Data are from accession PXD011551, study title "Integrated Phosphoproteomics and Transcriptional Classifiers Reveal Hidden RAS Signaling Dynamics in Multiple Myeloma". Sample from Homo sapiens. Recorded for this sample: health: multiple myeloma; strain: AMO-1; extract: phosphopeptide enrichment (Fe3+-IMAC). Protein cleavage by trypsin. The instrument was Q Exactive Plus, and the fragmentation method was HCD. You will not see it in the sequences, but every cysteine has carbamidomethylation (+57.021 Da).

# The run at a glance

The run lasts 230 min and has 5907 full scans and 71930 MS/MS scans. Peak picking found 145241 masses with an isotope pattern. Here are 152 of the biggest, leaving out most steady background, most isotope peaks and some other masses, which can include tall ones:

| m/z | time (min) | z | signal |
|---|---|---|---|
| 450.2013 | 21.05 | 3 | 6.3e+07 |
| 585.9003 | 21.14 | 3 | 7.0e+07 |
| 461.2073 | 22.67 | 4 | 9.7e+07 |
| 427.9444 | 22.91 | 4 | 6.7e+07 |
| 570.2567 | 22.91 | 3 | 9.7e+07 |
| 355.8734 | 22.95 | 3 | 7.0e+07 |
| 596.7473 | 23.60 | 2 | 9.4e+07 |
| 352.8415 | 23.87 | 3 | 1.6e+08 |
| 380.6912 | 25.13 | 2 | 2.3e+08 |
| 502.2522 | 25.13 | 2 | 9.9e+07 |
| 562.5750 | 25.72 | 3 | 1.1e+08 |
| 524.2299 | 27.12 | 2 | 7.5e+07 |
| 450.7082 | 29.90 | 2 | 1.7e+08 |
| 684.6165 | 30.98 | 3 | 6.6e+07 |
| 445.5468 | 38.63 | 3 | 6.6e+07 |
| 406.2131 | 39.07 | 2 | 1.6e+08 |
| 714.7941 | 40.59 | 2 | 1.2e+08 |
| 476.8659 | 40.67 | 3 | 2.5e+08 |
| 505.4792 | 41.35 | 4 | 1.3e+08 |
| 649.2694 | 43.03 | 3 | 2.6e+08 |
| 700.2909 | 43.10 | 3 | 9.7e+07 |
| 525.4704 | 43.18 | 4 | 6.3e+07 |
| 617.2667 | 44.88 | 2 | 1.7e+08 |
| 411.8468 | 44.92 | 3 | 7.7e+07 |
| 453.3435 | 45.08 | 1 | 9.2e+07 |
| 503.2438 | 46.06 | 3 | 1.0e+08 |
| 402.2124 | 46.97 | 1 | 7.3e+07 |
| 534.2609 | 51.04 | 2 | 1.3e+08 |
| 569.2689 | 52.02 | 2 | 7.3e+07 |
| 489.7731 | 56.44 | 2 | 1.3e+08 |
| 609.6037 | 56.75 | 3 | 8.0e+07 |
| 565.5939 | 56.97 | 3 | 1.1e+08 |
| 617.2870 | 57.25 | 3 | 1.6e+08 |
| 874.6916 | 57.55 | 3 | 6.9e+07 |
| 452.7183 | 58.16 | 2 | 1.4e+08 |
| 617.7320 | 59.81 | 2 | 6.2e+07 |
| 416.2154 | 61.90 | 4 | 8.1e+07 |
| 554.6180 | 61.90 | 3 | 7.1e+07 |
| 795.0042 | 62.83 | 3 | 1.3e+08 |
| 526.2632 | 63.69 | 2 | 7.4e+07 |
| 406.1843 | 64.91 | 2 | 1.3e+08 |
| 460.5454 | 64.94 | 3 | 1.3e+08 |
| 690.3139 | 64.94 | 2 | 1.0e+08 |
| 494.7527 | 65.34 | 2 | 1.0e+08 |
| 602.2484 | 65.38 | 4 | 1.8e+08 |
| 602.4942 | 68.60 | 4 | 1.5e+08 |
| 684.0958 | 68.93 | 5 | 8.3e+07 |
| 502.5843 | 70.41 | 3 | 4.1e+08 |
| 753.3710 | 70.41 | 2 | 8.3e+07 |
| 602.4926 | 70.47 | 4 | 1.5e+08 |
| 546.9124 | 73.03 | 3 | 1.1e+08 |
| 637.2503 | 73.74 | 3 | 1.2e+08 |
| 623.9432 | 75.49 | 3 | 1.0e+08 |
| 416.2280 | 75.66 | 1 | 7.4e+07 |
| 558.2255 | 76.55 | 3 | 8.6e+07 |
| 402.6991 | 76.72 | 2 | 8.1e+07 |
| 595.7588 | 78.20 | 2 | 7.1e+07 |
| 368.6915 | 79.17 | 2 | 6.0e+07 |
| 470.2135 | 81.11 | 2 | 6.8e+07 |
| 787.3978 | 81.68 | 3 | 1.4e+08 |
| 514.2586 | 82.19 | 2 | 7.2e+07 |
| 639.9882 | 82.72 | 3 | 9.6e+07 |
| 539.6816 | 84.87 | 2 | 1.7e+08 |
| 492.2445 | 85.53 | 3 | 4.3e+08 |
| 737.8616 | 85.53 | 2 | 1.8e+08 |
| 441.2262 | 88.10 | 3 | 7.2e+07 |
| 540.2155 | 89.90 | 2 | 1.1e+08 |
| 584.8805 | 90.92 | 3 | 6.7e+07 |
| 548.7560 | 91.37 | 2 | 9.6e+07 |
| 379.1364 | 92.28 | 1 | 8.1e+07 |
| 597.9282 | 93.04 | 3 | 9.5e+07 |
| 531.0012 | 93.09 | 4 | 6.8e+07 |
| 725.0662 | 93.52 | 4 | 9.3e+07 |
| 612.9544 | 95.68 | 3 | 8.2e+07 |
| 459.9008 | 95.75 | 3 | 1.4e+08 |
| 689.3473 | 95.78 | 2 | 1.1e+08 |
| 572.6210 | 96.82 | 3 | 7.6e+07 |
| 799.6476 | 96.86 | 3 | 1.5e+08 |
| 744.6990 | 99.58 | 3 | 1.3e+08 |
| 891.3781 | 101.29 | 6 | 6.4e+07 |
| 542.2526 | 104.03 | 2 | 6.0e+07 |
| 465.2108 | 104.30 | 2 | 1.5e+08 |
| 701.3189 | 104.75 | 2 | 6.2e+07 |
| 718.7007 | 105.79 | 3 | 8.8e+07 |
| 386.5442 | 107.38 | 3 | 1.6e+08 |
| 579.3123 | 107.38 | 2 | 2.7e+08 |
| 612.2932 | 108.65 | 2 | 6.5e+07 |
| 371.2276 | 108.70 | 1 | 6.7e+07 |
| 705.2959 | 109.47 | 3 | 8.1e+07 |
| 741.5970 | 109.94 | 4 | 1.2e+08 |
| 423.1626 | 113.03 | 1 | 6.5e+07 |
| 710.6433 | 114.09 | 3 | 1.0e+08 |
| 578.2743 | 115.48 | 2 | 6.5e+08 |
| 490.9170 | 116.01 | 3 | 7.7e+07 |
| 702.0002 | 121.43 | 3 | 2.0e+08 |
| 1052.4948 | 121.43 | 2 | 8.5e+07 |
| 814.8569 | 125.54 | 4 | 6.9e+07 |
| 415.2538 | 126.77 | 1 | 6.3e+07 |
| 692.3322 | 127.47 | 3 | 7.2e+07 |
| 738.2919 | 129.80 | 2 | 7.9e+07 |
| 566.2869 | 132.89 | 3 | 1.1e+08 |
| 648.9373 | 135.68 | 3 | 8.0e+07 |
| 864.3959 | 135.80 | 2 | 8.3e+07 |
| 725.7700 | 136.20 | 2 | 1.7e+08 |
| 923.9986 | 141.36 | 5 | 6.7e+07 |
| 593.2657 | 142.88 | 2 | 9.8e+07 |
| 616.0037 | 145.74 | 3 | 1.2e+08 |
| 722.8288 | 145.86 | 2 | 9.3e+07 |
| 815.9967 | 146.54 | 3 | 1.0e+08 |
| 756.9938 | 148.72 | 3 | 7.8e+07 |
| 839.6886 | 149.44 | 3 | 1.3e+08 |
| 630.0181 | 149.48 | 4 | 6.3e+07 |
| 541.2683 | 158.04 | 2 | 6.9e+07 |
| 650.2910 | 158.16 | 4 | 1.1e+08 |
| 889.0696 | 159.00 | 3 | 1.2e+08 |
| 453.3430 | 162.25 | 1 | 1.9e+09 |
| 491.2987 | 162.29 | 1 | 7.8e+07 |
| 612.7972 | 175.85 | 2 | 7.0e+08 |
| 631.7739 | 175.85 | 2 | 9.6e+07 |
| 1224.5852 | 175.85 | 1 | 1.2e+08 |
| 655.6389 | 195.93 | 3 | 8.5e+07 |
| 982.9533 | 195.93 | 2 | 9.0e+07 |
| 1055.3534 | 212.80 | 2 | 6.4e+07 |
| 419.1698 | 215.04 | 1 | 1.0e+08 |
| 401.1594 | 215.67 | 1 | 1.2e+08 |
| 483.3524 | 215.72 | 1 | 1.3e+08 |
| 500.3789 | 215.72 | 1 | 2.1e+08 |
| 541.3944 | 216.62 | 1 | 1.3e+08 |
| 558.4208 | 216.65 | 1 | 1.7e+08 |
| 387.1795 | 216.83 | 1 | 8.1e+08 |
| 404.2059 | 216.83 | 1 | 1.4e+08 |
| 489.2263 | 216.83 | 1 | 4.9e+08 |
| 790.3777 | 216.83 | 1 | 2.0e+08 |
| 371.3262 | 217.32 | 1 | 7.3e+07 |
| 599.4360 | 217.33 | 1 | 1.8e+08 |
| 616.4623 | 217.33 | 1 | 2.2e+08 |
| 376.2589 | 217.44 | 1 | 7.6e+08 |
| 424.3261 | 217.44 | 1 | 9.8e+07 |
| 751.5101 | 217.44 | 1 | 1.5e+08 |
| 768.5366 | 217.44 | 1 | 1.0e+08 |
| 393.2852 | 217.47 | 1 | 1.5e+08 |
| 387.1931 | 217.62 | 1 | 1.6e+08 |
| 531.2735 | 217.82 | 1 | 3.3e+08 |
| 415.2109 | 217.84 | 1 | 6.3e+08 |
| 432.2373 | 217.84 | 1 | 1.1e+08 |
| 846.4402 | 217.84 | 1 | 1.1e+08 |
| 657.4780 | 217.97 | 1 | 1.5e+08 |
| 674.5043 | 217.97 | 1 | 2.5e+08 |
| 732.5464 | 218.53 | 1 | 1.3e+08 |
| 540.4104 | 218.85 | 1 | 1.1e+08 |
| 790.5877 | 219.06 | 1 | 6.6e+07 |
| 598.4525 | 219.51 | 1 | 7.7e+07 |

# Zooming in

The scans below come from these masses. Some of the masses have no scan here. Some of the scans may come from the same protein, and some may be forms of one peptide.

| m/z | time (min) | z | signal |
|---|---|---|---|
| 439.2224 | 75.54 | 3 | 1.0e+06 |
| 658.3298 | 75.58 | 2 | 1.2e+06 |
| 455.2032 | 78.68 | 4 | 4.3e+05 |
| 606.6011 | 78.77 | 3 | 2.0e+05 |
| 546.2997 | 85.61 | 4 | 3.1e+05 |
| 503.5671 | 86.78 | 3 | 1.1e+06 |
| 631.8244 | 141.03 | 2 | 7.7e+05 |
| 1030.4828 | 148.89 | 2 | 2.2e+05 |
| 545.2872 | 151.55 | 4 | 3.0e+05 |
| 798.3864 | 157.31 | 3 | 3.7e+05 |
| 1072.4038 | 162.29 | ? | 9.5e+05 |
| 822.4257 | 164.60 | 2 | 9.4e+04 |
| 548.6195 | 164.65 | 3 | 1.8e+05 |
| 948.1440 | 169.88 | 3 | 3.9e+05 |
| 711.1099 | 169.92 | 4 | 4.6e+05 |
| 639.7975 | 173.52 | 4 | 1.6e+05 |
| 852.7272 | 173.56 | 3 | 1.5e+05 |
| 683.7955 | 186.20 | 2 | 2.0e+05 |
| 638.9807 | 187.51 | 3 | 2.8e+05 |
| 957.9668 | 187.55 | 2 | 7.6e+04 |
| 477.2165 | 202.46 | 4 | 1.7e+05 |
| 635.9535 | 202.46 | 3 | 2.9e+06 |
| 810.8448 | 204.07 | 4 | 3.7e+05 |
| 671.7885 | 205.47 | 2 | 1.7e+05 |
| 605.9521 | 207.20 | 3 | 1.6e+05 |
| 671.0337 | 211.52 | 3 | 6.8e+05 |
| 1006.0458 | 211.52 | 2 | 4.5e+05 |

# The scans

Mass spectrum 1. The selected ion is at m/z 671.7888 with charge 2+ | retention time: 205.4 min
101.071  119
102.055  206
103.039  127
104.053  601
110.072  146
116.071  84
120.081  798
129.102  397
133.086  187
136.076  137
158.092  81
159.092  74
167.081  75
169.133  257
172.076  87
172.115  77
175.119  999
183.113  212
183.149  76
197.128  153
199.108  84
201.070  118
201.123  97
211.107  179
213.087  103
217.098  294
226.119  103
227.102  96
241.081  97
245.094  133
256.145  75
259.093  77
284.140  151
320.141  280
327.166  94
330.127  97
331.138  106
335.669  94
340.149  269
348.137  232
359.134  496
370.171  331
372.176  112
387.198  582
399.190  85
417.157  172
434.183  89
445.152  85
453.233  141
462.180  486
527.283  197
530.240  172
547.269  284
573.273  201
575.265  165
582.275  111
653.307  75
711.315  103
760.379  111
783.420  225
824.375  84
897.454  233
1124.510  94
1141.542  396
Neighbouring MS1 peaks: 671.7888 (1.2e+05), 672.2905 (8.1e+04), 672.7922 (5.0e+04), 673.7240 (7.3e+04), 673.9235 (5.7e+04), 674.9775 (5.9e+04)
Putative peptide: MS(ph)FNLPWPDR
Reliability: 0.99
From: TBC1 domain family member 23 (TBC1D23, Q9NUY8)
Ions assigned: 104.05 [imm(M)], 120.08 [imm(F)], 158.09 [y1-NH3], 159.09 [imm(W)], 175.12 [y1], 201.07 [b2-H3PO4], 213.09 [int(PD)], 256.15 [int(PW-CO)], 284.14 [int(PW)], 335.67 [y5++], 348.14 [b3-H3PO4], 370.17 [y3-NH3], 387.20 [y3], 462.18 [b4-H3PO4], 573.27 [y4], 575.27 [b5-H3PO4], 653.31 [y5-NH3], 783.42 [y6], 897.45 [y7]

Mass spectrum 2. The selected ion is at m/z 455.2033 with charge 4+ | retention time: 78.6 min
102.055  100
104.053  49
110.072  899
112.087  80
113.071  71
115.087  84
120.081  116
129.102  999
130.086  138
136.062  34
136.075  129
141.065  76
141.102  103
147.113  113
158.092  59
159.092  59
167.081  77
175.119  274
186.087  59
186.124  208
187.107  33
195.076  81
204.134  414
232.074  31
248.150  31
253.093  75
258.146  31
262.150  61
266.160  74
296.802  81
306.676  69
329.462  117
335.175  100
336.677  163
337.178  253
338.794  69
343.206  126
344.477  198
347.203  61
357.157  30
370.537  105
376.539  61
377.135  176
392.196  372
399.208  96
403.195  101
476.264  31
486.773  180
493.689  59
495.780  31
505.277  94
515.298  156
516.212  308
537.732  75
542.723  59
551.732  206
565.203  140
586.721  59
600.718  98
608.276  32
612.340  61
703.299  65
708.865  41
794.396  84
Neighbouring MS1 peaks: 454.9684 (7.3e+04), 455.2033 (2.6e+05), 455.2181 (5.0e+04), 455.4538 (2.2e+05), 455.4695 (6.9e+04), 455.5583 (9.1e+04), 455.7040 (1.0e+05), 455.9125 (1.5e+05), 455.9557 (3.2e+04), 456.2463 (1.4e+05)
Putative peptide: HKGS(ph)EEEHDALIGMGK
Reliability: 0.99
From: Trinucleotide repeat-containing gene 18 protein (TNRC18, O15417)
Ions assigned: 102.06 [imm(E)], 104.05 [imm(M)], 110.07 [imm(H)], 129.10 [y1-H2O], 130.09 [y1-NH3], 147.11 [y1], 186.12 [y2-H2O], 187.11 [y2-NH3], 204.13 [y2], 248.15 [b2-H2O], 266.16 [b2], 335.18 [y3], 338.79 [b8+++], 377.14 [b9+++], 392.20 [y4], 505.28 [y5], 516.21 [b9-H3PO4++], 551.73 [b10-H3PO4++], 565.20 [b9++], 600.72 [b10++], 608.28 [b11-H3PO4++]

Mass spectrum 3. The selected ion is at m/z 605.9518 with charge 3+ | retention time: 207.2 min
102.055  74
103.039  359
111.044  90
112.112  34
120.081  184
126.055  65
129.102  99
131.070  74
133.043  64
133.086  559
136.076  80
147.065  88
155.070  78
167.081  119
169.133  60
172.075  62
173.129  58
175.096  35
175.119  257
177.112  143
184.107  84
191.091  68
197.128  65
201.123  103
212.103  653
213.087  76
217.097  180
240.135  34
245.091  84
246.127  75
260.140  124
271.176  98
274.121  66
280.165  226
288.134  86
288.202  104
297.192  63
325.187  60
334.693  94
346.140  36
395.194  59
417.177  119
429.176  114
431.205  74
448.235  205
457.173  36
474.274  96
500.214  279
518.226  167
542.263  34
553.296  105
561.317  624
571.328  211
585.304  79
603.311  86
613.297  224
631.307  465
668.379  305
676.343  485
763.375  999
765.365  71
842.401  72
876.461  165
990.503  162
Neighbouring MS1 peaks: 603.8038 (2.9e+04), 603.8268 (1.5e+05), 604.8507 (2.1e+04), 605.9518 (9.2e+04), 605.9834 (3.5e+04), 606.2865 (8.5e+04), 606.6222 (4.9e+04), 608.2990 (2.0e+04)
Putative peptide: ASFET(ph)LPNISDLCLR
Reliability: 0.75
Other contenders: AS(ph)FETLPNISDLCLR (0.25)
From: Mitochondrial fission regulator 1-like (MTFR1L, Q9H019)
Ions assigned for the first candidate: 102.06 [imm(E)], 120.08 [imm(F)], 133.04 [imm(C(cam))], 173.13 [int(IS-CO)], 175.12 [y1], 184.11 [int(PN-CO)], 201.12 [int(IS)], 212.10 [int(PN)], 246.13 [int(LC-CO)], 271.18 [y2-NH3], 274.12 [int(LC)], 288.13 [b3-H2O], 288.20 [y2], 325.19 [int(LPN)], 417.18 [b4-H2O], 431.21 [y3-NH3], 448.24 [y3], 518.23 [b5-H3PO4], 561.32 [y4], 631.31 [b6-H3PO4], 676.34 [y5], 763.38 [y6], 842.40 [b8-H3PO4], 876.46 [y7], 990.50 [y8]

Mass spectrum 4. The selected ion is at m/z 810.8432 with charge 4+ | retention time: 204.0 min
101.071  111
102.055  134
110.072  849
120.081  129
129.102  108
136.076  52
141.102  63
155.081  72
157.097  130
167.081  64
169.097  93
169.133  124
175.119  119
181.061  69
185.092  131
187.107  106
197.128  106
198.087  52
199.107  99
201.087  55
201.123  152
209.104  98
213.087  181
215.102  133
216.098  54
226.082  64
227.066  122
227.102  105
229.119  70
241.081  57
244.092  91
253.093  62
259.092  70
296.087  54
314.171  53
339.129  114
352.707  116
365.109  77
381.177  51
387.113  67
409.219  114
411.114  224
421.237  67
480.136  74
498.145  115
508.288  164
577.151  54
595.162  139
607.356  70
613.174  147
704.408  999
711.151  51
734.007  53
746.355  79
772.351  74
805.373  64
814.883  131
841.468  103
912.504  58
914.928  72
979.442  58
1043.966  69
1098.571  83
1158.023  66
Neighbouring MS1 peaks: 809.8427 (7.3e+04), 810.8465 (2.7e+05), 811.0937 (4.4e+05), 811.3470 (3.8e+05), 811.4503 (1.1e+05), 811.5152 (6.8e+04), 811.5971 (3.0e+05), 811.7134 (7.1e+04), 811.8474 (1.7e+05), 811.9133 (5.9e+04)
Putative peptide: QDSDS(ph)DVVDIEEAEHDFMGEAHPVVFSR
Reliability: 0.55
Other contenders: QDS(ph)DSDVVDIEEAEHDFMGEAHPVVFSR (0.45)
From: Calmodulin-regulated spectrin-associated protein 1 (CAMSAP1, Q5T5Y3)
Ions assigned for the first candidate: 101.07 [a1], 102.06 [imm(E)], 110.07 [imm(H)], 120.08 [imm(F)], 169.13 [int(PV-CO)], 175.12 [y1], 187.11 [int(DV-CO)], 197.13 [int(PV)], 201.09 [int(EA)], 201.12 [int(DI-CO)], 209.10 [int(AH)], 215.10 [int(DV)], 216.10 [a2], 226.08 [b2-H2O], 227.07 [b2-NH3], 229.12 [int(DI)], 241.08 [int(EE-H2O)], 244.09 [b2], 253.09 [int(HD)], 259.09 [int(EE)], 314.17 [int(DVV)], 352.71 [y6++], 409.22 [y3], 421.24 [y7++], 508.29 [y4], 607.36 [y5], 704.41 [y6], 711.15 [b6-NH3], 734.01 [y19+++], 746.36 [y13++], 772.35 [y20+++], 805.37 [y21+++], 814.88 [y14++], 841.47 [y7], 912.50 [y8], 914.93 [y16++], 979.44 [y17++], 1043.97 [y18++], 1098.57 [y10], 1158.02 [y20++]

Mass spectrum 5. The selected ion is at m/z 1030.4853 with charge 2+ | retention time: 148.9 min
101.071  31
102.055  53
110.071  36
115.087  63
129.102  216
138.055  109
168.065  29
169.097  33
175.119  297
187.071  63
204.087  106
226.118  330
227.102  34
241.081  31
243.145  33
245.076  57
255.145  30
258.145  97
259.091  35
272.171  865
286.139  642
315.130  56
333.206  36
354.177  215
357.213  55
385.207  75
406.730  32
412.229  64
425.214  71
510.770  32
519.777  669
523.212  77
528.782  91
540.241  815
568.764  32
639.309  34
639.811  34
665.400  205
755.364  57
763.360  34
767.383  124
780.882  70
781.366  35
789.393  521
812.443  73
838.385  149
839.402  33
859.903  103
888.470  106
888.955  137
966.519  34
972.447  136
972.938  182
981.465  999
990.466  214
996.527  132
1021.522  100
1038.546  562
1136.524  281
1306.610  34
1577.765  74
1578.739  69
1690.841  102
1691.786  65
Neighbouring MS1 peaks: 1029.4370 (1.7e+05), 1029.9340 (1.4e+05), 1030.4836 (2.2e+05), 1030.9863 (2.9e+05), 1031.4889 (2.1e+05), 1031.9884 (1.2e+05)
Putative peptide: ADVVPQQADPEFPRAS(ph)PR
Reliability: 0.99
From: Calmodulin-regulated spectrin-associated protein 1 (CAMSAP1, Q5T5Y3)
Ions assigned: 101.07 [imm(Q)], 102.06 [imm(E)], 175.12 [y1], 187.07 [b2], 226.12 [int(PQ)], 227.10 [int(PE)], 255.15 [y2-NH3], 258.15 [a3], 272.17 [y2], 286.14 [b3], 315.13 [int(QAD)], 354.18 [int(PQQ)], 357.21 [a4], 385.21 [b4], 412.23 [y4-H3PO4], 425.21 [int(PQQA)], 519.78 [y9-H3PO4++], 540.24 [int(PQQAD)], 568.76 [y9++], 763.36 [y6], 789.39 [y14-H3PO4++], 812.44 [y7-H3PO4], 838.39 [y14++], 1038.55 [y9-H3PO4], 1136.52 [y9]

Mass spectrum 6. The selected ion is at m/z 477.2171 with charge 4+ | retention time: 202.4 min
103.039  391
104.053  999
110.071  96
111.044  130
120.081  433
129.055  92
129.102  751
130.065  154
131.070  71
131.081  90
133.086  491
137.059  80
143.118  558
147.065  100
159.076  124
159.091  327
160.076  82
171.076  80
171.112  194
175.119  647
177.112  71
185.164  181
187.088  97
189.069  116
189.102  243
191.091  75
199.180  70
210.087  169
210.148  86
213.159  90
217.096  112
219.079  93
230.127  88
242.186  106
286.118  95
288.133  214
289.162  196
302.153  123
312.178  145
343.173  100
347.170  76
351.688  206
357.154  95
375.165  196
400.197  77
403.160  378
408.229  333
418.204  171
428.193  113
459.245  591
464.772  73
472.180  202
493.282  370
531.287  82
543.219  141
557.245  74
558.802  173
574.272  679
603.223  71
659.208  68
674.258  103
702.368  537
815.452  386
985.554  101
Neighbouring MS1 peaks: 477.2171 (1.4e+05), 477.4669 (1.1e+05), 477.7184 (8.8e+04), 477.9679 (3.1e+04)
Putative peptide: ASS(ph)FADMMGILKDFHR
Reliability: 0.95
From: Mitochondrial fission regulator 1-like (MTFR1L, Q9H019)
Ions assigned: 104.05 [imm(M)], 110.07 [imm(H)], 120.08 [imm(F)], 131.08 [a2], 143.12 [int(GI-CO)], 159.08 [b2], 171.11 [int(GI)], 175.12 [y1], 189.07 [int(MG)], 230.13 [y3++], 242.19 [int(LK)], 302.15 [int(MGI)], 312.18 [y2], 343.17 [y5-NH3++], 351.69 [y5++], 375.17 [b4-H3PO4], 408.23 [y6++], 459.25 [y3], 464.77 [y7++], 493.28 [y8++], 557.25 [y4-NH3], 558.80 [y9++], 574.27 [y4], 659.21 [b6], 702.37 [y5], 815.45 [y6], 985.55 [y8]

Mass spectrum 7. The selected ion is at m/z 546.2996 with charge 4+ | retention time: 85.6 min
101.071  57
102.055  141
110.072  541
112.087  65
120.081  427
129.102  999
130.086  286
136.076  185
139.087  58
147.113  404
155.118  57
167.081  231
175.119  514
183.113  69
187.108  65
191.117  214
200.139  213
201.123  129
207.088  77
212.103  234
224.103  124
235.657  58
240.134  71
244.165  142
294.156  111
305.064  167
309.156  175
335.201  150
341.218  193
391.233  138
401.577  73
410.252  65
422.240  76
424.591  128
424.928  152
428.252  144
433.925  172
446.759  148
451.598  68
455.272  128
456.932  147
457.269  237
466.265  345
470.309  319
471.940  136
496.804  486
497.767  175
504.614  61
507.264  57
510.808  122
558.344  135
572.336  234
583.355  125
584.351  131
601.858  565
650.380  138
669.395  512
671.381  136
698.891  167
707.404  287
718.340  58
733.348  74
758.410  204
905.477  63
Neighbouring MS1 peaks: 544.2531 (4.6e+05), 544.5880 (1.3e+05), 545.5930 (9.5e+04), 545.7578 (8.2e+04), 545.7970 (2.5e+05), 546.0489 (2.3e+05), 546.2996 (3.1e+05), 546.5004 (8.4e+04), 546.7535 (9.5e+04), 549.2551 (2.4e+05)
Putative peptide: KKPSRNTYLPEVSYQFPK
Reliability: 0.40
From: DENN domain-containing protein 2B (DENND2B, P78524), if the peptide is right
Ions assigned: 101.07 [imm(Q)], 102.06 [imm(E)], 112.09 [imm(R-NH3)], 120.08 [imm(F)], 129.10 [b2++], 130.09 [y1-NH3], 136.08 [imm(Y)], 147.11 [y1], 244.17 [y2], 391.23 [y3]

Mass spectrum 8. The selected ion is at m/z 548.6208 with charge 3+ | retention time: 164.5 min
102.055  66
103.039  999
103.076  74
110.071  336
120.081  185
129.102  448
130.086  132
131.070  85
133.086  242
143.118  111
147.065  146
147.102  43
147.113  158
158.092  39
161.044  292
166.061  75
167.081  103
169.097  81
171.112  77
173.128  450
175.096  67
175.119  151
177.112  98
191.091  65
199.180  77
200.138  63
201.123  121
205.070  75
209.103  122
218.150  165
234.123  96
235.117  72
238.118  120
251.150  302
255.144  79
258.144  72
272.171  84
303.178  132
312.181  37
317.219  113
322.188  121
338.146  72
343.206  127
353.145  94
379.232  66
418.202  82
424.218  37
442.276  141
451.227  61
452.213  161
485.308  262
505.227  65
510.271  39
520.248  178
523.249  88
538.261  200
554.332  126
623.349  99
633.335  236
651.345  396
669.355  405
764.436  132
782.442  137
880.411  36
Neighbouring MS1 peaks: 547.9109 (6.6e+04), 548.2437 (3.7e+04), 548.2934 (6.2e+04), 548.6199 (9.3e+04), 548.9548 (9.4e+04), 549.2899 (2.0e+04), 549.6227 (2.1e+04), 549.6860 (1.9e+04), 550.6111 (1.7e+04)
Putative peptide: IHAESLLLDS(ph)PAVAK
Reliability: 0.99
From: Oxysterol-binding protein-related protein 3 (OSBPL3, Q9H4L5)
Ions assigned: 102.06 [imm(E)], 110.07 [imm(H)], 129.10 [y1-H2O], 130.09 [y1-NH3], 147.11 [y1], 200.14 [y2-H2O], 201.12 [y2-NH3], 218.15 [y2], 251.15 [b2], 317.22 [y3], 322.19 [b3], 338.15 [int(HAE)], 451.23 [b4], 485.31 [y5], 520.25 [b5-H2O], 538.26 [b5], 554.33 [y6-H3PO4], 623.35 [a6], 633.34 [b6-H2O], 651.35 [b6], 669.36 [y7-H3PO4], 764.44 [b7], 782.44 [y8-H3PO4], 880.41 [y8]

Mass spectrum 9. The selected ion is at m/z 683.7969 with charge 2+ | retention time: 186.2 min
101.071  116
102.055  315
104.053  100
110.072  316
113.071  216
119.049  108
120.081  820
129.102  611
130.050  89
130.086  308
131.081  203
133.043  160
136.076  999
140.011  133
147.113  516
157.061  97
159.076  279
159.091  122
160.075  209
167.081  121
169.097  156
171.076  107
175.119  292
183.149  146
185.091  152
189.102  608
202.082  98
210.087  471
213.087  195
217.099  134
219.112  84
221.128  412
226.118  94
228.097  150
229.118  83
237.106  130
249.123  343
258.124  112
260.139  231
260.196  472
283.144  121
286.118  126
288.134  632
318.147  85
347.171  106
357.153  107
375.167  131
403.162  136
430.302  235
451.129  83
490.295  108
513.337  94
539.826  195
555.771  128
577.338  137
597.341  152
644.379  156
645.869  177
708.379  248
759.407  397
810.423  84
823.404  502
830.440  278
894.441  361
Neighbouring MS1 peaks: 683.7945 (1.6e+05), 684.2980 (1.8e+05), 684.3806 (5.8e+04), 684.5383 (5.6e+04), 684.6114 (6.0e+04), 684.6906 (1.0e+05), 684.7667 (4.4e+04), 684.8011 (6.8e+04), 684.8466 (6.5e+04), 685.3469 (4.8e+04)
Putative peptide: ASS(ph)FADMM(ox)GILK
Reliability: 0.95
From: Mitochondrial fission regulator 1-like (MTFR1L, Q9H019)
Ions assigned: 104.05 [imm(M)], 120.08 [imm(F)], 129.10 [y1-H2O], 130.09 [y1-NH3], 131.08 [a2], 147.11 [y1], 159.08 [b2], 228.10 [b3-H3PO4], 260.20 [y2], 318.15 [int(M(ox)GI)], 375.17 [b4-H3PO4], 430.30 [y4], 451.13 [int(DMM(ox)G)], 513.34 [y5-CH4SO], 555.77 [y10-H3PO4++], 577.34 [y5], 644.38 [y6-CH4SO], 708.38 [y6], 759.41 [y7-CH4SO], 823.40 [y7], 830.44 [y8-CH4SO], 894.44 [y8]

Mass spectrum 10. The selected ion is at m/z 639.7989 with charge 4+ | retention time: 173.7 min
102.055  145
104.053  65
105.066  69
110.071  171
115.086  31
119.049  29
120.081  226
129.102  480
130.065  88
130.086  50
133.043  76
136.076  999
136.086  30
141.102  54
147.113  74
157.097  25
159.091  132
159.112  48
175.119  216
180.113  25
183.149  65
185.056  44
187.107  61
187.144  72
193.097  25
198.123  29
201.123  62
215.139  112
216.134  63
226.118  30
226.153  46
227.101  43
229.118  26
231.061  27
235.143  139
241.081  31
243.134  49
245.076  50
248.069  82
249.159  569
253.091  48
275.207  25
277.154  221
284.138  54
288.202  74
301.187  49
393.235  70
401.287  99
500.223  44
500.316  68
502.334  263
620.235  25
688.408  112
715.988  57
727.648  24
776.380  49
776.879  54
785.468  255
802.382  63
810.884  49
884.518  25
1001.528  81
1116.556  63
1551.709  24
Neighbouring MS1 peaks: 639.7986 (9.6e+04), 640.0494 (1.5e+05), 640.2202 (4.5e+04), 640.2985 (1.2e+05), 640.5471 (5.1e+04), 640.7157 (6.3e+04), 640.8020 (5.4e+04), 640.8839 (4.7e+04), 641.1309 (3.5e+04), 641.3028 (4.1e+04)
Putative peptide: LYVSCSKS(ph)PNSHDSEPWTLLR
Reliability: 0.90
From: Calmodulin-regulated spectrin-associated protein 1 (CAMSAP1, Q5T5Y3)
Ions assigned: 102.06 [imm(E)], 110.07 [imm(H)], 133.04 [imm(C(cam))], 136.08 [imm(Y)], 159.09 [imm(W)], 159.11 [int(VS-CO)], 175.12 [y1], 187.11 [int(VS)], 187.14 [int(TL-CO)], 198.12 [int(SK-H2O)], 215.14 [int(TL)], 216.13 [int(SK)], 227.10 [int(EP)], 248.07 [int(SC)], 249.16 [a2], 253.09 [int(HD)], 277.15 [b2], 284.14 [int(PW)], 288.20 [y2], 393.24 [y6++], 401.29 [y3], 502.33 [y4], 688.41 [y5], 727.65 [y18+++], 776.38 [y13++], 776.88 [y13++ M+1], 785.47 [y6], 810.88 [y14-H3PO4++], 1001.53 [y8], 1116.56 [y9]

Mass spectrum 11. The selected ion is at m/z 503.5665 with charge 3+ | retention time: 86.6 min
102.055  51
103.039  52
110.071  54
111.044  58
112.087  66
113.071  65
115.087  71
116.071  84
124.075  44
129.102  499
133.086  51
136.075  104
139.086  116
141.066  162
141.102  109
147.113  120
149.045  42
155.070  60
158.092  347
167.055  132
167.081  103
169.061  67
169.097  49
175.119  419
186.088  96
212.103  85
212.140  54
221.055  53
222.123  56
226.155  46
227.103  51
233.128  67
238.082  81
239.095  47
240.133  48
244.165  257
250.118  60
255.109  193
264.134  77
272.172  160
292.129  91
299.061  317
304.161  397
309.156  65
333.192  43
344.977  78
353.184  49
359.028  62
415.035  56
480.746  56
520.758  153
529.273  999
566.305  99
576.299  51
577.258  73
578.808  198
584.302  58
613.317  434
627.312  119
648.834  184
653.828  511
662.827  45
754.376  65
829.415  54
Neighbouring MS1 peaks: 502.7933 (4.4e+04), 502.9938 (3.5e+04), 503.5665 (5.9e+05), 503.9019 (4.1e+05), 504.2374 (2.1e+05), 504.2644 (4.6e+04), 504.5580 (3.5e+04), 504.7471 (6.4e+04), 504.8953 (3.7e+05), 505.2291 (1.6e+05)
Putative peptide: NAS(ph)VPNLRGSEER
Reliability: 0.99
From: Mitochondrial fission regulator 1-like (MTFR1L, Q9H019)
Ions assigned: 102.06 [imm(E)], 112.09 [imm(R-NH3)], 158.09 [a2], 169.06 [b2-NH3], 175.12 [y1], 186.09 [b2], 212.10 [int(PN)], 255.11 [b3-H3PO4], 304.16 [y2], 480.75 [y8++], 520.76 [y9-NH3++], 529.27 [y9++], 577.26 [y5], 578.81 [y10++], 613.32 [y11-H3PO4++], 648.83 [y12-H3PO4++], 829.42 [y7-NH3]

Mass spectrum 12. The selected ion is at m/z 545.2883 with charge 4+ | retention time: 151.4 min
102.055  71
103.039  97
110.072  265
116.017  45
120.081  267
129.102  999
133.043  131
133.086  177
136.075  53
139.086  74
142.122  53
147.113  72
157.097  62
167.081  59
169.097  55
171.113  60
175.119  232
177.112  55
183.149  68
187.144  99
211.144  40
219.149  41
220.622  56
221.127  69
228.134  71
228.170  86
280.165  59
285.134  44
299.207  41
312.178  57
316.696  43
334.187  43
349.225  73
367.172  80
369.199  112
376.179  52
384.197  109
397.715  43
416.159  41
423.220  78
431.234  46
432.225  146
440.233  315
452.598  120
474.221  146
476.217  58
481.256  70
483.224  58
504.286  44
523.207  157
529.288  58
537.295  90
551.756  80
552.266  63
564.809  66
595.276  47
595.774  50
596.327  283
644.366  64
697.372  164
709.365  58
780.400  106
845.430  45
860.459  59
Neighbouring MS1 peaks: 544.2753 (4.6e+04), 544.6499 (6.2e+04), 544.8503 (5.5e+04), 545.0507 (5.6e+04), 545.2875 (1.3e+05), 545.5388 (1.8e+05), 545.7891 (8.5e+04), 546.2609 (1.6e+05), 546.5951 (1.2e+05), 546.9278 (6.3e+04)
Putative peptide: VKAPVHFVEPLS(ph)PTGVAGHR
Reliability: 0.99
From: Calmodulin-regulated spectrin-associated protein 1 (CAMSAP1, Q5T5Y3)
Ions assigned: 102.06 [imm(E)], 110.07 [imm(H)], 120.08 [imm(F)], 175.12 [y1], 211.14 [b2-NH3], 220.62 [y4++], 228.13 [int(GVA)], 228.17 [b2], 299.21 [b3], 312.18 [y2], 316.70 [b6++], 334.19 [int(PVH)], 369.20 [y3], 397.72 [y8++], 432.23 [y9-H3PO4++], 440.23 [y4], 481.26 [int(PVHF)], 504.29 [b9++], 537.30 [y11-H3PO4++], 596.33 [y6], 697.37 [y7], 709.37 [int(PVHFVE)]

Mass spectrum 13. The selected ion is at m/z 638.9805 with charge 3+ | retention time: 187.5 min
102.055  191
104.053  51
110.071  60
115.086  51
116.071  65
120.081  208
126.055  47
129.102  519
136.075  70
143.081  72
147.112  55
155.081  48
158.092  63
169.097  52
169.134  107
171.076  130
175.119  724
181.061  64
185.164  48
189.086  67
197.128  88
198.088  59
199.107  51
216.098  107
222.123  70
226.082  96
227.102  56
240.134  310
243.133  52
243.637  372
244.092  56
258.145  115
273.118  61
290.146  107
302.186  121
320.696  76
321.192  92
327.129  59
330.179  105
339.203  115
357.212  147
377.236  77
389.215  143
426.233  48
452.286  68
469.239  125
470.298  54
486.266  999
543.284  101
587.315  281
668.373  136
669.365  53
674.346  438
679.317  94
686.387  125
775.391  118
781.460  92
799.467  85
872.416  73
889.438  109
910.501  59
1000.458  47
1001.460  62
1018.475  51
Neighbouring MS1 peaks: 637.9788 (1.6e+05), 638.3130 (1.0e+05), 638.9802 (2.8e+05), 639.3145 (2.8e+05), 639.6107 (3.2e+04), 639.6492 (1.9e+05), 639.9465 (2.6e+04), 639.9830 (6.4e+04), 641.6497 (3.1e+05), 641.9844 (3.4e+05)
Putative peptide: EKVIS(ph)FIENTSTPVDR
Reliability: 0.99
From: TBC1 domain family member 23 (TBC1D23, Q9NUY8)
Ions assigned: 102.06 [a1], 120.08 [imm(F)], 158.09 [y1-NH3], 169.13 [int(PV-CO)], 171.08 [int(TS-H2O)], 175.12 [y1], 189.09 [int(TS)], 197.13 [int(PV)], 198.09 [int(NT-H2O)], 199.11 [int(TP)], 216.10 [int(NT)], 226.08 [int(EN-H2O)], 240.13 [b2-H2O], 243.13 [int(IE)], 243.64 [y4++], 244.09 [int(EN)], 258.15 [b2], 273.12 [y2-NH3], 290.15 [y2], 339.20 [b3-H2O], 357.21 [b3], 389.22 [y3], 452.29 [b4-H2O], 469.24 [y4-NH3], 470.30 [b4], 486.27 [y4], 587.32 [y5], 674.35 [y6], 686.39 [b6-H3PO4], 775.39 [y7], 799.47 [b7-H3PO4], 872.42 [y8-NH3], 889.44 [y8], 1001.46 [y9-NH3], 1018.48 [y9]

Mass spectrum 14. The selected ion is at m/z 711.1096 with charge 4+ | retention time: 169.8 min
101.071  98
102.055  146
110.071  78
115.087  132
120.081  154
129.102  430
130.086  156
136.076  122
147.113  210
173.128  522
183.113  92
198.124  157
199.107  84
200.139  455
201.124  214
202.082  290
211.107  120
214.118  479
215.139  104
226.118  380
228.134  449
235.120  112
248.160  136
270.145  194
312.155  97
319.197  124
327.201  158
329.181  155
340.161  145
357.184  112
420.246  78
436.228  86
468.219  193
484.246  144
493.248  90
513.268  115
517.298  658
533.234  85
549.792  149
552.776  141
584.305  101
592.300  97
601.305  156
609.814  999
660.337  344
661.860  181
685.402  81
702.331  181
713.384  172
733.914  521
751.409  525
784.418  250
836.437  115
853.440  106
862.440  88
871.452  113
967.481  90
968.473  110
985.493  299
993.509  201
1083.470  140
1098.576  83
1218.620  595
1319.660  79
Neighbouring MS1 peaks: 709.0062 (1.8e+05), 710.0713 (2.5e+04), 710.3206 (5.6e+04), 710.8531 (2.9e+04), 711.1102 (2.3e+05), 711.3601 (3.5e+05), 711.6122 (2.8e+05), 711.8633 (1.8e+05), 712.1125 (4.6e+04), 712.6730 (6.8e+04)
Putative peptide: SIS(ph)KDSLASNIVNLTPQNQPHPTATK
Reliability: 0.55
Other contenders: SISKDS(ph)LASNIVNLTPQNQPHPTATK (0.30); S(ph)ISKDSLASNIVNLTPQNQPHPTATK (0.10)
From: Calmodulin-regulated spectrin-associated protein 1 (CAMSAP1, Q5T5Y3)
Ions assigned for the first candidate: 101.07 [imm(Q)], 110.07 [imm(H)], 129.10 [y1-H2O], 130.09 [y1-NH3], 147.11 [y1], 173.13 [a2], 183.11 [b2-H2O], 198.12 [int(PQ-CO)], 199.11 [int(TP)], 200.14 [int(NI-CO)], 201.12 [b2], 202.08 [int(SN)], 214.12 [int(VN)], 215.14 [int(LT)], 226.12 [int(PQ)], 228.13 [int(NI)], 235.12 [int(PH)], 248.16 [y2], 270.15 [b3-H3PO4], 319.20 [y3], 327.20 [int(NIV)], 329.18 [int(NLT)], 340.16 [int(PQN)], 420.25 [y4], 436.23 [b9-H3PO4++], 468.22 [int(PQNQ)], 493.25 [b10-H3PO4++], 513.27 [b5-H3PO4], 517.30 [y5], 533.23 [b10-H2O++], 549.79 [b11-H3PO4++], 552.78 [y10-NH3++], 601.31 [y11-NH3++], 609.81 [y11++], 660.34 [y12++], 702.33 [int(PQNQPH)], 713.38 [b7-H3PO4], 751.41 [y7], 784.42 [b8-H3PO4], 862.44 [y8-NH3], 871.45 [b9-H3PO4], 985.49 [b10-H3PO4], 993.51 [y9], 1083.47 [b10], 1098.58 [b11-H3PO4], 1218.62 [y11], 1319.66 [y12]

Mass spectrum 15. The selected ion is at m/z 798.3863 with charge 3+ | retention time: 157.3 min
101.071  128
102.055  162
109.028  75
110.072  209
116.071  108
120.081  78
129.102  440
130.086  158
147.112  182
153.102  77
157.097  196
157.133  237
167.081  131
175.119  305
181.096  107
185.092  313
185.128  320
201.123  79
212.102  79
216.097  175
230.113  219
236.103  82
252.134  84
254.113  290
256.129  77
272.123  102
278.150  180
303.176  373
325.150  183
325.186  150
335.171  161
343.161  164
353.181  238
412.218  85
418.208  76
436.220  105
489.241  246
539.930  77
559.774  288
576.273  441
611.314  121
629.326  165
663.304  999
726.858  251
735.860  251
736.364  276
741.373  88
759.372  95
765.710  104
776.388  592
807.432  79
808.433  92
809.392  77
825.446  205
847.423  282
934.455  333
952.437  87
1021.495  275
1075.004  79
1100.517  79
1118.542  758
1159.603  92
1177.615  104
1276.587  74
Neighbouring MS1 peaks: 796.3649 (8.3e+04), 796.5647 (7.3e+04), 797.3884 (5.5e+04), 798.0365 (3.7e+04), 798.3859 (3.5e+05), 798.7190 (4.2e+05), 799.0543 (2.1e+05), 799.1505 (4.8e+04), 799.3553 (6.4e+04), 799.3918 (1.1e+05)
Putative peptide: IATQSQIT(ph)PPGTPSSALSSGEQR
Reliability: 0.75
Other contenders: IATQS(ph)QITPPGTPSSALSSGEQR (0.10); IATQSQITPPGT(ph)PSSALSSGEQR (0.05)
From: Spindle and centriole-associated protein 1 (SPICE1, Q8N0Z3)
Ions assigned for the first candidate: 101.07 [imm(Q)], 102.06 [imm(E)], 157.10 [int(PS-CO)], 157.13 [a2], 167.08 [int(PS-H2O)], 175.12 [y1], 185.09 [int(PS)], 185.13 [b2], 201.12 [int(LS)], 212.10 [int(TQ-H2O)], 216.10 [int(QS)], 230.11 [int(TQ)], 252.13 [int(PPG)], 254.11 [int(PSS-H2O)], 256.13 [int(PGT)], 272.12 [int(PSS)], 303.18 [y2], 343.16 [int(GTPS)], 353.18 [int(PPGT)], 489.24 [y4], 559.77 [y11++], 576.27 [y5], 611.31 [b6-H2O], 629.33 [b6], 663.30 [y6], 726.86 [y15-H2O++], 735.86 [y15++], 736.36 [y15++ M+1], 776.39 [y7], 825.45 [b8-H3PO4], 847.42 [y8], 934.46 [y9], 1021.50 [y10], 1118.54 [y11], 1177.62 [b12-H3PO4]

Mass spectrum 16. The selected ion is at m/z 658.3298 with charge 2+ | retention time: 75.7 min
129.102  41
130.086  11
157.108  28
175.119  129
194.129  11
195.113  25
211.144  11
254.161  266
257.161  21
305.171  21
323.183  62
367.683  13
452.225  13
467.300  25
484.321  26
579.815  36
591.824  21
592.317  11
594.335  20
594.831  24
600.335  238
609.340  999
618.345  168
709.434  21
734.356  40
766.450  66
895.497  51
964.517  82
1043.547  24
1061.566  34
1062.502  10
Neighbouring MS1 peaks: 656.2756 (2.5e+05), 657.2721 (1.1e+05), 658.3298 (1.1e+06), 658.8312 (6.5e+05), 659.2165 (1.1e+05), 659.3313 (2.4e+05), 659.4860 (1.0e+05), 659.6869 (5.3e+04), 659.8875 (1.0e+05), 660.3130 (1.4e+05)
Putative peptide: RPS(ph)EGPQPLVR
Reliability: 0.99
From: Calmodulin-regulated spectrin-associated protein 1 (CAMSAP1, Q5T5Y3)
Ions assigned: 157.11 [y1-H2O], 175.12 [y1], 211.14 [int(PL)], 254.16 [b2], 257.16 [y2-NH3], 323.18 [b3-H3PO4], 367.68 [b7-H3PO4++], 452.23 [b4-H3PO4], 467.30 [y4-NH3], 484.32 [y4], 609.34 [prec-H3PO4++], 709.43 [y6], 734.36 [b7-H3PO4], 766.45 [y7], 895.50 [y8], 964.52 [y9-H3PO4], 1061.57 [y10-H3PO4], 1062.50 [y9]

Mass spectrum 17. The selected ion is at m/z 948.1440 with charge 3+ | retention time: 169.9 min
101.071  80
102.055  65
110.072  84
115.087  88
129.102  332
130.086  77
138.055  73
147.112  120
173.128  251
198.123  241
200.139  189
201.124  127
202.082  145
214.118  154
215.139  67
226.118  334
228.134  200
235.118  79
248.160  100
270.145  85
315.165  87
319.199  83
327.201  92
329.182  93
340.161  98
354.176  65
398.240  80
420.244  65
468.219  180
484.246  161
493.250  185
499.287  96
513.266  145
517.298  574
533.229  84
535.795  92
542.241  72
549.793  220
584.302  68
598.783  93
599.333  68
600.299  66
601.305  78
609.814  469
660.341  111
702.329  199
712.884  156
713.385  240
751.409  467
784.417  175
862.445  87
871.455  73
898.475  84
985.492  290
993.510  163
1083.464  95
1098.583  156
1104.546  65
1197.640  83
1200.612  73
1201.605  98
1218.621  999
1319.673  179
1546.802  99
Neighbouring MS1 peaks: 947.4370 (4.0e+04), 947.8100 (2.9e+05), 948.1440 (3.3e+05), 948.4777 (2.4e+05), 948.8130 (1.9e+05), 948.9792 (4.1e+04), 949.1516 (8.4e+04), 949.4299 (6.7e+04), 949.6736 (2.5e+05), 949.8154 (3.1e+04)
Putative peptide: SIS(ph)KDSLASNIVNLTPQNQPHPTATK as its M+1 isotope
Reliability: 0.70
Other contenders: SISKDS(ph)LASNIVNLTPQNQPHPTATK as its M+1 isotope (0.20); SISKDSLAS(ph)NIVNLTPQNQPHPTATK as its M+1 isotope (0.05)
From: Calmodulin-regulated spectrin-associated protein 1 (CAMSAP1, Q5T5Y3)
Ions assigned for the first candidate: 101.07 [imm(Q)], 110.07 [imm(H)], 129.10 [y1-H2O], 130.09 [y1-NH3], 147.11 [y1], 173.13 [a2], 198.12 [int(PQ-CO)], 200.14 [int(NI-CO)], 201.12 [b2], 202.08 [int(SN)], 214.12 [int(VN)], 215.14 [int(LT)], 226.12 [int(PQ)], 228.13 [int(NI)], 235.12 [int(PH)], 248.16 [y2], 270.15 [b3-H3PO4], 315.17 [int(SNI)], 319.20 [y3], 327.20 [int(NIV)], 329.18 [int(NLT)], 340.16 [int(PQN)], 398.24 [b4-H3PO4], 420.24 [y4], 468.22 [int(PQNQ)], 493.25 [b10-H3PO4++], 499.29 [y5-H2O], 513.27 [b5-H3PO4], 517.30 [y5], 533.23 [b10-H2O++], 542.24 [b10++], 549.79 [b11-H3PO4++], 598.78 [b11++], 599.33 [b12-H3PO4++], 600.30 [b6-H3PO4], 601.31 [y11-NH3++], 609.81 [y11++], 660.34 [y12++], 702.33 [int(PQNQPH)], 712.88 [b14-H3PO4++], 713.39 [b7-H3PO4], 751.41 [y7], 784.42 [b8-H3PO4], 862.45 [y8-NH3], 871.46 [b9-H3PO4], 985.49 [b10-H3PO4], 993.51 [y9], 1083.46 [b10], 1098.58 [b11-H3PO4], 1104.55 [y10-NH3], 1197.64 [b12-H3PO4], 1200.61 [y11-H2O], 1201.61 [y11-NH3], 1218.62 [y11], 1319.67 [y12], 1546.80 [y14]

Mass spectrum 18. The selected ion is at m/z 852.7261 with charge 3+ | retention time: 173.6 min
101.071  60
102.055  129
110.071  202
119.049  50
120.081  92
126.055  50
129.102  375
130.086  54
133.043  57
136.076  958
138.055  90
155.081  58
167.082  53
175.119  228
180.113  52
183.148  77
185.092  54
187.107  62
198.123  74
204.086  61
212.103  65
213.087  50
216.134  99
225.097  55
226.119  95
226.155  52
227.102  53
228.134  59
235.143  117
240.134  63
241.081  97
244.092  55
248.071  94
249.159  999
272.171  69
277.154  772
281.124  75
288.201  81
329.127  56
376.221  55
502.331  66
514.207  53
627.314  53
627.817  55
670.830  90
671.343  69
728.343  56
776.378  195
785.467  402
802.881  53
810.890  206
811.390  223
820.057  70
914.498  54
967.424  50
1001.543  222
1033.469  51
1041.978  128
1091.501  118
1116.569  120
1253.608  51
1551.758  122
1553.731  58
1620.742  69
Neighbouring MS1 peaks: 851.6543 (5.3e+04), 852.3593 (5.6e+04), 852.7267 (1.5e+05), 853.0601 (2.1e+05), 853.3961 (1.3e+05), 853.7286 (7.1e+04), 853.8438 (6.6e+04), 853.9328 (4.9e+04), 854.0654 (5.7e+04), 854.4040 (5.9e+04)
Same neutral mass as scan 10, in a different charge state and at about the same time. Recurring here: scan 10's b2, y1, y2, y4, y6, y8, y9 and y13++.
Putative peptide: LYVSCSKS(ph)PNSHDSEPWTLLR
Reliability: 0.98
From: Calmodulin-regulated spectrin-associated protein 1 (CAMSAP1, Q5T5Y3)
Ions assigned: 102.06 [imm(E)], 110.07 [imm(H)], 133.04 [imm(C(cam))], 136.08 [imm(Y)], 175.12 [y1], 187.11 [int(VS)], 198.12 [int(SK-H2O)], 212.10 [int(PN)], 216.13 [int(SK)], 225.10 [int(SH)], 227.10 [int(EP)], 248.07 [int(SC)], 249.16 [a2], 277.15 [b2], 288.20 [y2], 376.22 [b3], 502.33 [y4], 627.31 [y10++], 627.82 [y10++ M+1], 670.83 [y11++], 776.38 [y13++], 785.47 [y6], 810.89 [y14-H3PO4++], 811.39 [y14-H3PO4++ M+1], 820.06 [prec-H3PO4+++], 914.50 [y7], 1001.54 [y8], 1041.98 [y18-H3PO4++], 1091.50 [y19-H3PO4++], 1116.57 [y9], 1253.61 [y10], 1551.76 [y13]

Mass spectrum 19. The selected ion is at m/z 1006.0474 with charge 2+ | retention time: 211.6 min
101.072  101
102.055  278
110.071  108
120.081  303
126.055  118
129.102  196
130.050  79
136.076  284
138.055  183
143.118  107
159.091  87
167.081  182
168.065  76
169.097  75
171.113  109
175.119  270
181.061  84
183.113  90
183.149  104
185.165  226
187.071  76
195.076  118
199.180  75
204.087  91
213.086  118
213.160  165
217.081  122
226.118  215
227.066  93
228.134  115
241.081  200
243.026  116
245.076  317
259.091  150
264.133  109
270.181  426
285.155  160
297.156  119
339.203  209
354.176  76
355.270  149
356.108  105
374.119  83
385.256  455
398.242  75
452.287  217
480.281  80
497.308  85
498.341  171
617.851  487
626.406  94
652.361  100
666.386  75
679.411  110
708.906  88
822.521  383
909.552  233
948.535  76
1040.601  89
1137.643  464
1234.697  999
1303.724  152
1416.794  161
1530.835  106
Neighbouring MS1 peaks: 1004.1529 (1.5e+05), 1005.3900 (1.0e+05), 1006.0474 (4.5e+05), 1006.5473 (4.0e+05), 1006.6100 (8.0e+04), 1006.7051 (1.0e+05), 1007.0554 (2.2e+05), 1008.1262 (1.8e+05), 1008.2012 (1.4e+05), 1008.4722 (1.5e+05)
Putative peptide: LVGLNLS(ph)PPMSPVQLPLR
Reliability: 0.99
From: Spindle and centriole-associated protein 1 (SPICE1, Q8N0Z3)
Ions assigned: 101.07 [imm(Q)], 143.12 [int(GL-CO)], 171.11 [int(GL)], 175.12 [y1], 185.17 [a2], 213.16 [b2], 228.13 [int(LN)], 270.18 [b3], 285.16 [int(GLN)], 339.20 [int(QLP)], 385.26 [y3], 398.24 [int(GLNL)], 452.29 [int(QLPL)], 480.28 [b5-NH3], 497.31 [b5], 498.34 [y4], 617.85 [y11++], 652.36 [y12-H3PO4++], 679.41 [b7-H3PO4], 708.91 [y13-H3PO4++], 822.52 [y7], 909.55 [y8], 1040.60 [y9], 1137.64 [y10], 1234.70 [y11], 1303.72 [y12-H3PO4], 1416.79 [y13-H3PO4], 1530.84 [y14-H3PO4]

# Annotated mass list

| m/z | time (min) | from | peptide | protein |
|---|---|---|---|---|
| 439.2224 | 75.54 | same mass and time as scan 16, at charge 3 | RPS(ph)EGPQPLVR | CAMSAP1 |
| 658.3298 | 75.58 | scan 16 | RPS(ph)EGPQPLVR | CAMSAP1 |
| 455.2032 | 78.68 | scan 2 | HKGS(ph)EEEHDALIGMGK | TNRC18 |
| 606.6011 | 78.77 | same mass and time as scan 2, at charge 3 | HKGS(ph)EEEHDALIGMGK | TNRC18 |
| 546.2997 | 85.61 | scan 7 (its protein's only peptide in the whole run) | KKPSRNTYLPEVSYQFPK (only a guess) | DENND2B, if the peptide is right (rests on one peptide) |
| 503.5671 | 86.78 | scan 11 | NAS(ph)VPNLRGSEER | MTFR1L |
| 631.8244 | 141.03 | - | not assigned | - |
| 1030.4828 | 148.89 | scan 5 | ADVVPQQADPEFPRAS(ph)PR | CAMSAP1 |
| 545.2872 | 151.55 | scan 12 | VKAPVHFVEPLS(ph)PTGVAGHR | CAMSAP1 |
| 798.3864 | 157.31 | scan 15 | IATQSQIT(ph)PPGTPSSALSSGEQR (site uncertain) | SPICE1 |
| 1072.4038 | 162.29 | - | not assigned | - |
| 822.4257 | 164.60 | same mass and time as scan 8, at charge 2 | IHAESLLLDS(ph)PAVAK | OSBPL3 |
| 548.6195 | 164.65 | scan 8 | IHAESLLLDS(ph)PAVAK | OSBPL3 |
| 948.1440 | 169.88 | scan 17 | SIS(ph)KDSLASNIVNLTPQNQPHPTATK as its M+1 isotope (site uncertain) | CAMSAP1 |
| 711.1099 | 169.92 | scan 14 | SIS(ph)KDSLASNIVNLTPQNQPHPTATK (site uncertain) | CAMSAP1 |
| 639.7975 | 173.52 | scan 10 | LYVSCSKS(ph)PNSHDSEPWTLLR | CAMSAP1 |
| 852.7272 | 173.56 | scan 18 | LYVSCSKS(ph)PNSHDSEPWTLLR | CAMSAP1 |
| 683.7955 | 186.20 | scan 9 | ASS(ph)FADMM(ox)GILK | MTFR1L |
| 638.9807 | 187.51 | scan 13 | EKVIS(ph)FIENTSTPVDR | TBC1D23 |
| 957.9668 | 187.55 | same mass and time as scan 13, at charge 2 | EKVIS(ph)FIENTSTPVDR | TBC1D23 |
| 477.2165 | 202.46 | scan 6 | ASS(ph)FADMMGILKDFHR | MTFR1L |
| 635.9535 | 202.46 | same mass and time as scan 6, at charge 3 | ASS(ph)FADMMGILKDFHR | MTFR1L |
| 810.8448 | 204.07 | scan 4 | QDSDS(ph)DVVDIEEAEHDFMGEAHPVVFSR (site uncertain) | CAMSAP1 |
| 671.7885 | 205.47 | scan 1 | MS(ph)FNLPWPDR | TBC1D23 |
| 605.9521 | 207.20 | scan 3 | ASFET(ph)LPNISDLCLR (site uncertain) | MTFR1L |
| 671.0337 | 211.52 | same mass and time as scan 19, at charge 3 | LVGLNLS(ph)PPMSPVQLPLR | SPICE1 |
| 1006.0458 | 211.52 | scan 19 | LVGLNLS(ph)PPMSPVQLPLR | SPICE1 |

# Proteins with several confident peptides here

- Scans 1 and 13: 2 peptides of TBC1 domain family member 23 (TBC1D23, Q9NUY8). These scans cover residues 503-528 of its 699 residues.
- Scans 3, 6, 9 and 11: 4 peptides of Mitochondrial fission regulator 1-like (MTFR1L, Q9H019). These scans cover residues 40-54, 101-113 and 236-251 of its 292 residues.
- Scans 4, 5, 10, 12, 14, 16, 17 and 18: 6 peptides of Calmodulin-regulated spectrin-associated protein 1 (CAMSAP1, Q5T5Y3). These scans cover residues 498-523, 548-565, 627-637, 715-763 and 1069-1088 of its 1602 residues.
- Scans 15 and 19: 2 peptides of Spindle and centriole-associated protein 1 (SPICE1, Q8N0Z3). These scans cover residues 228-250 and 754-771 of its 855 residues.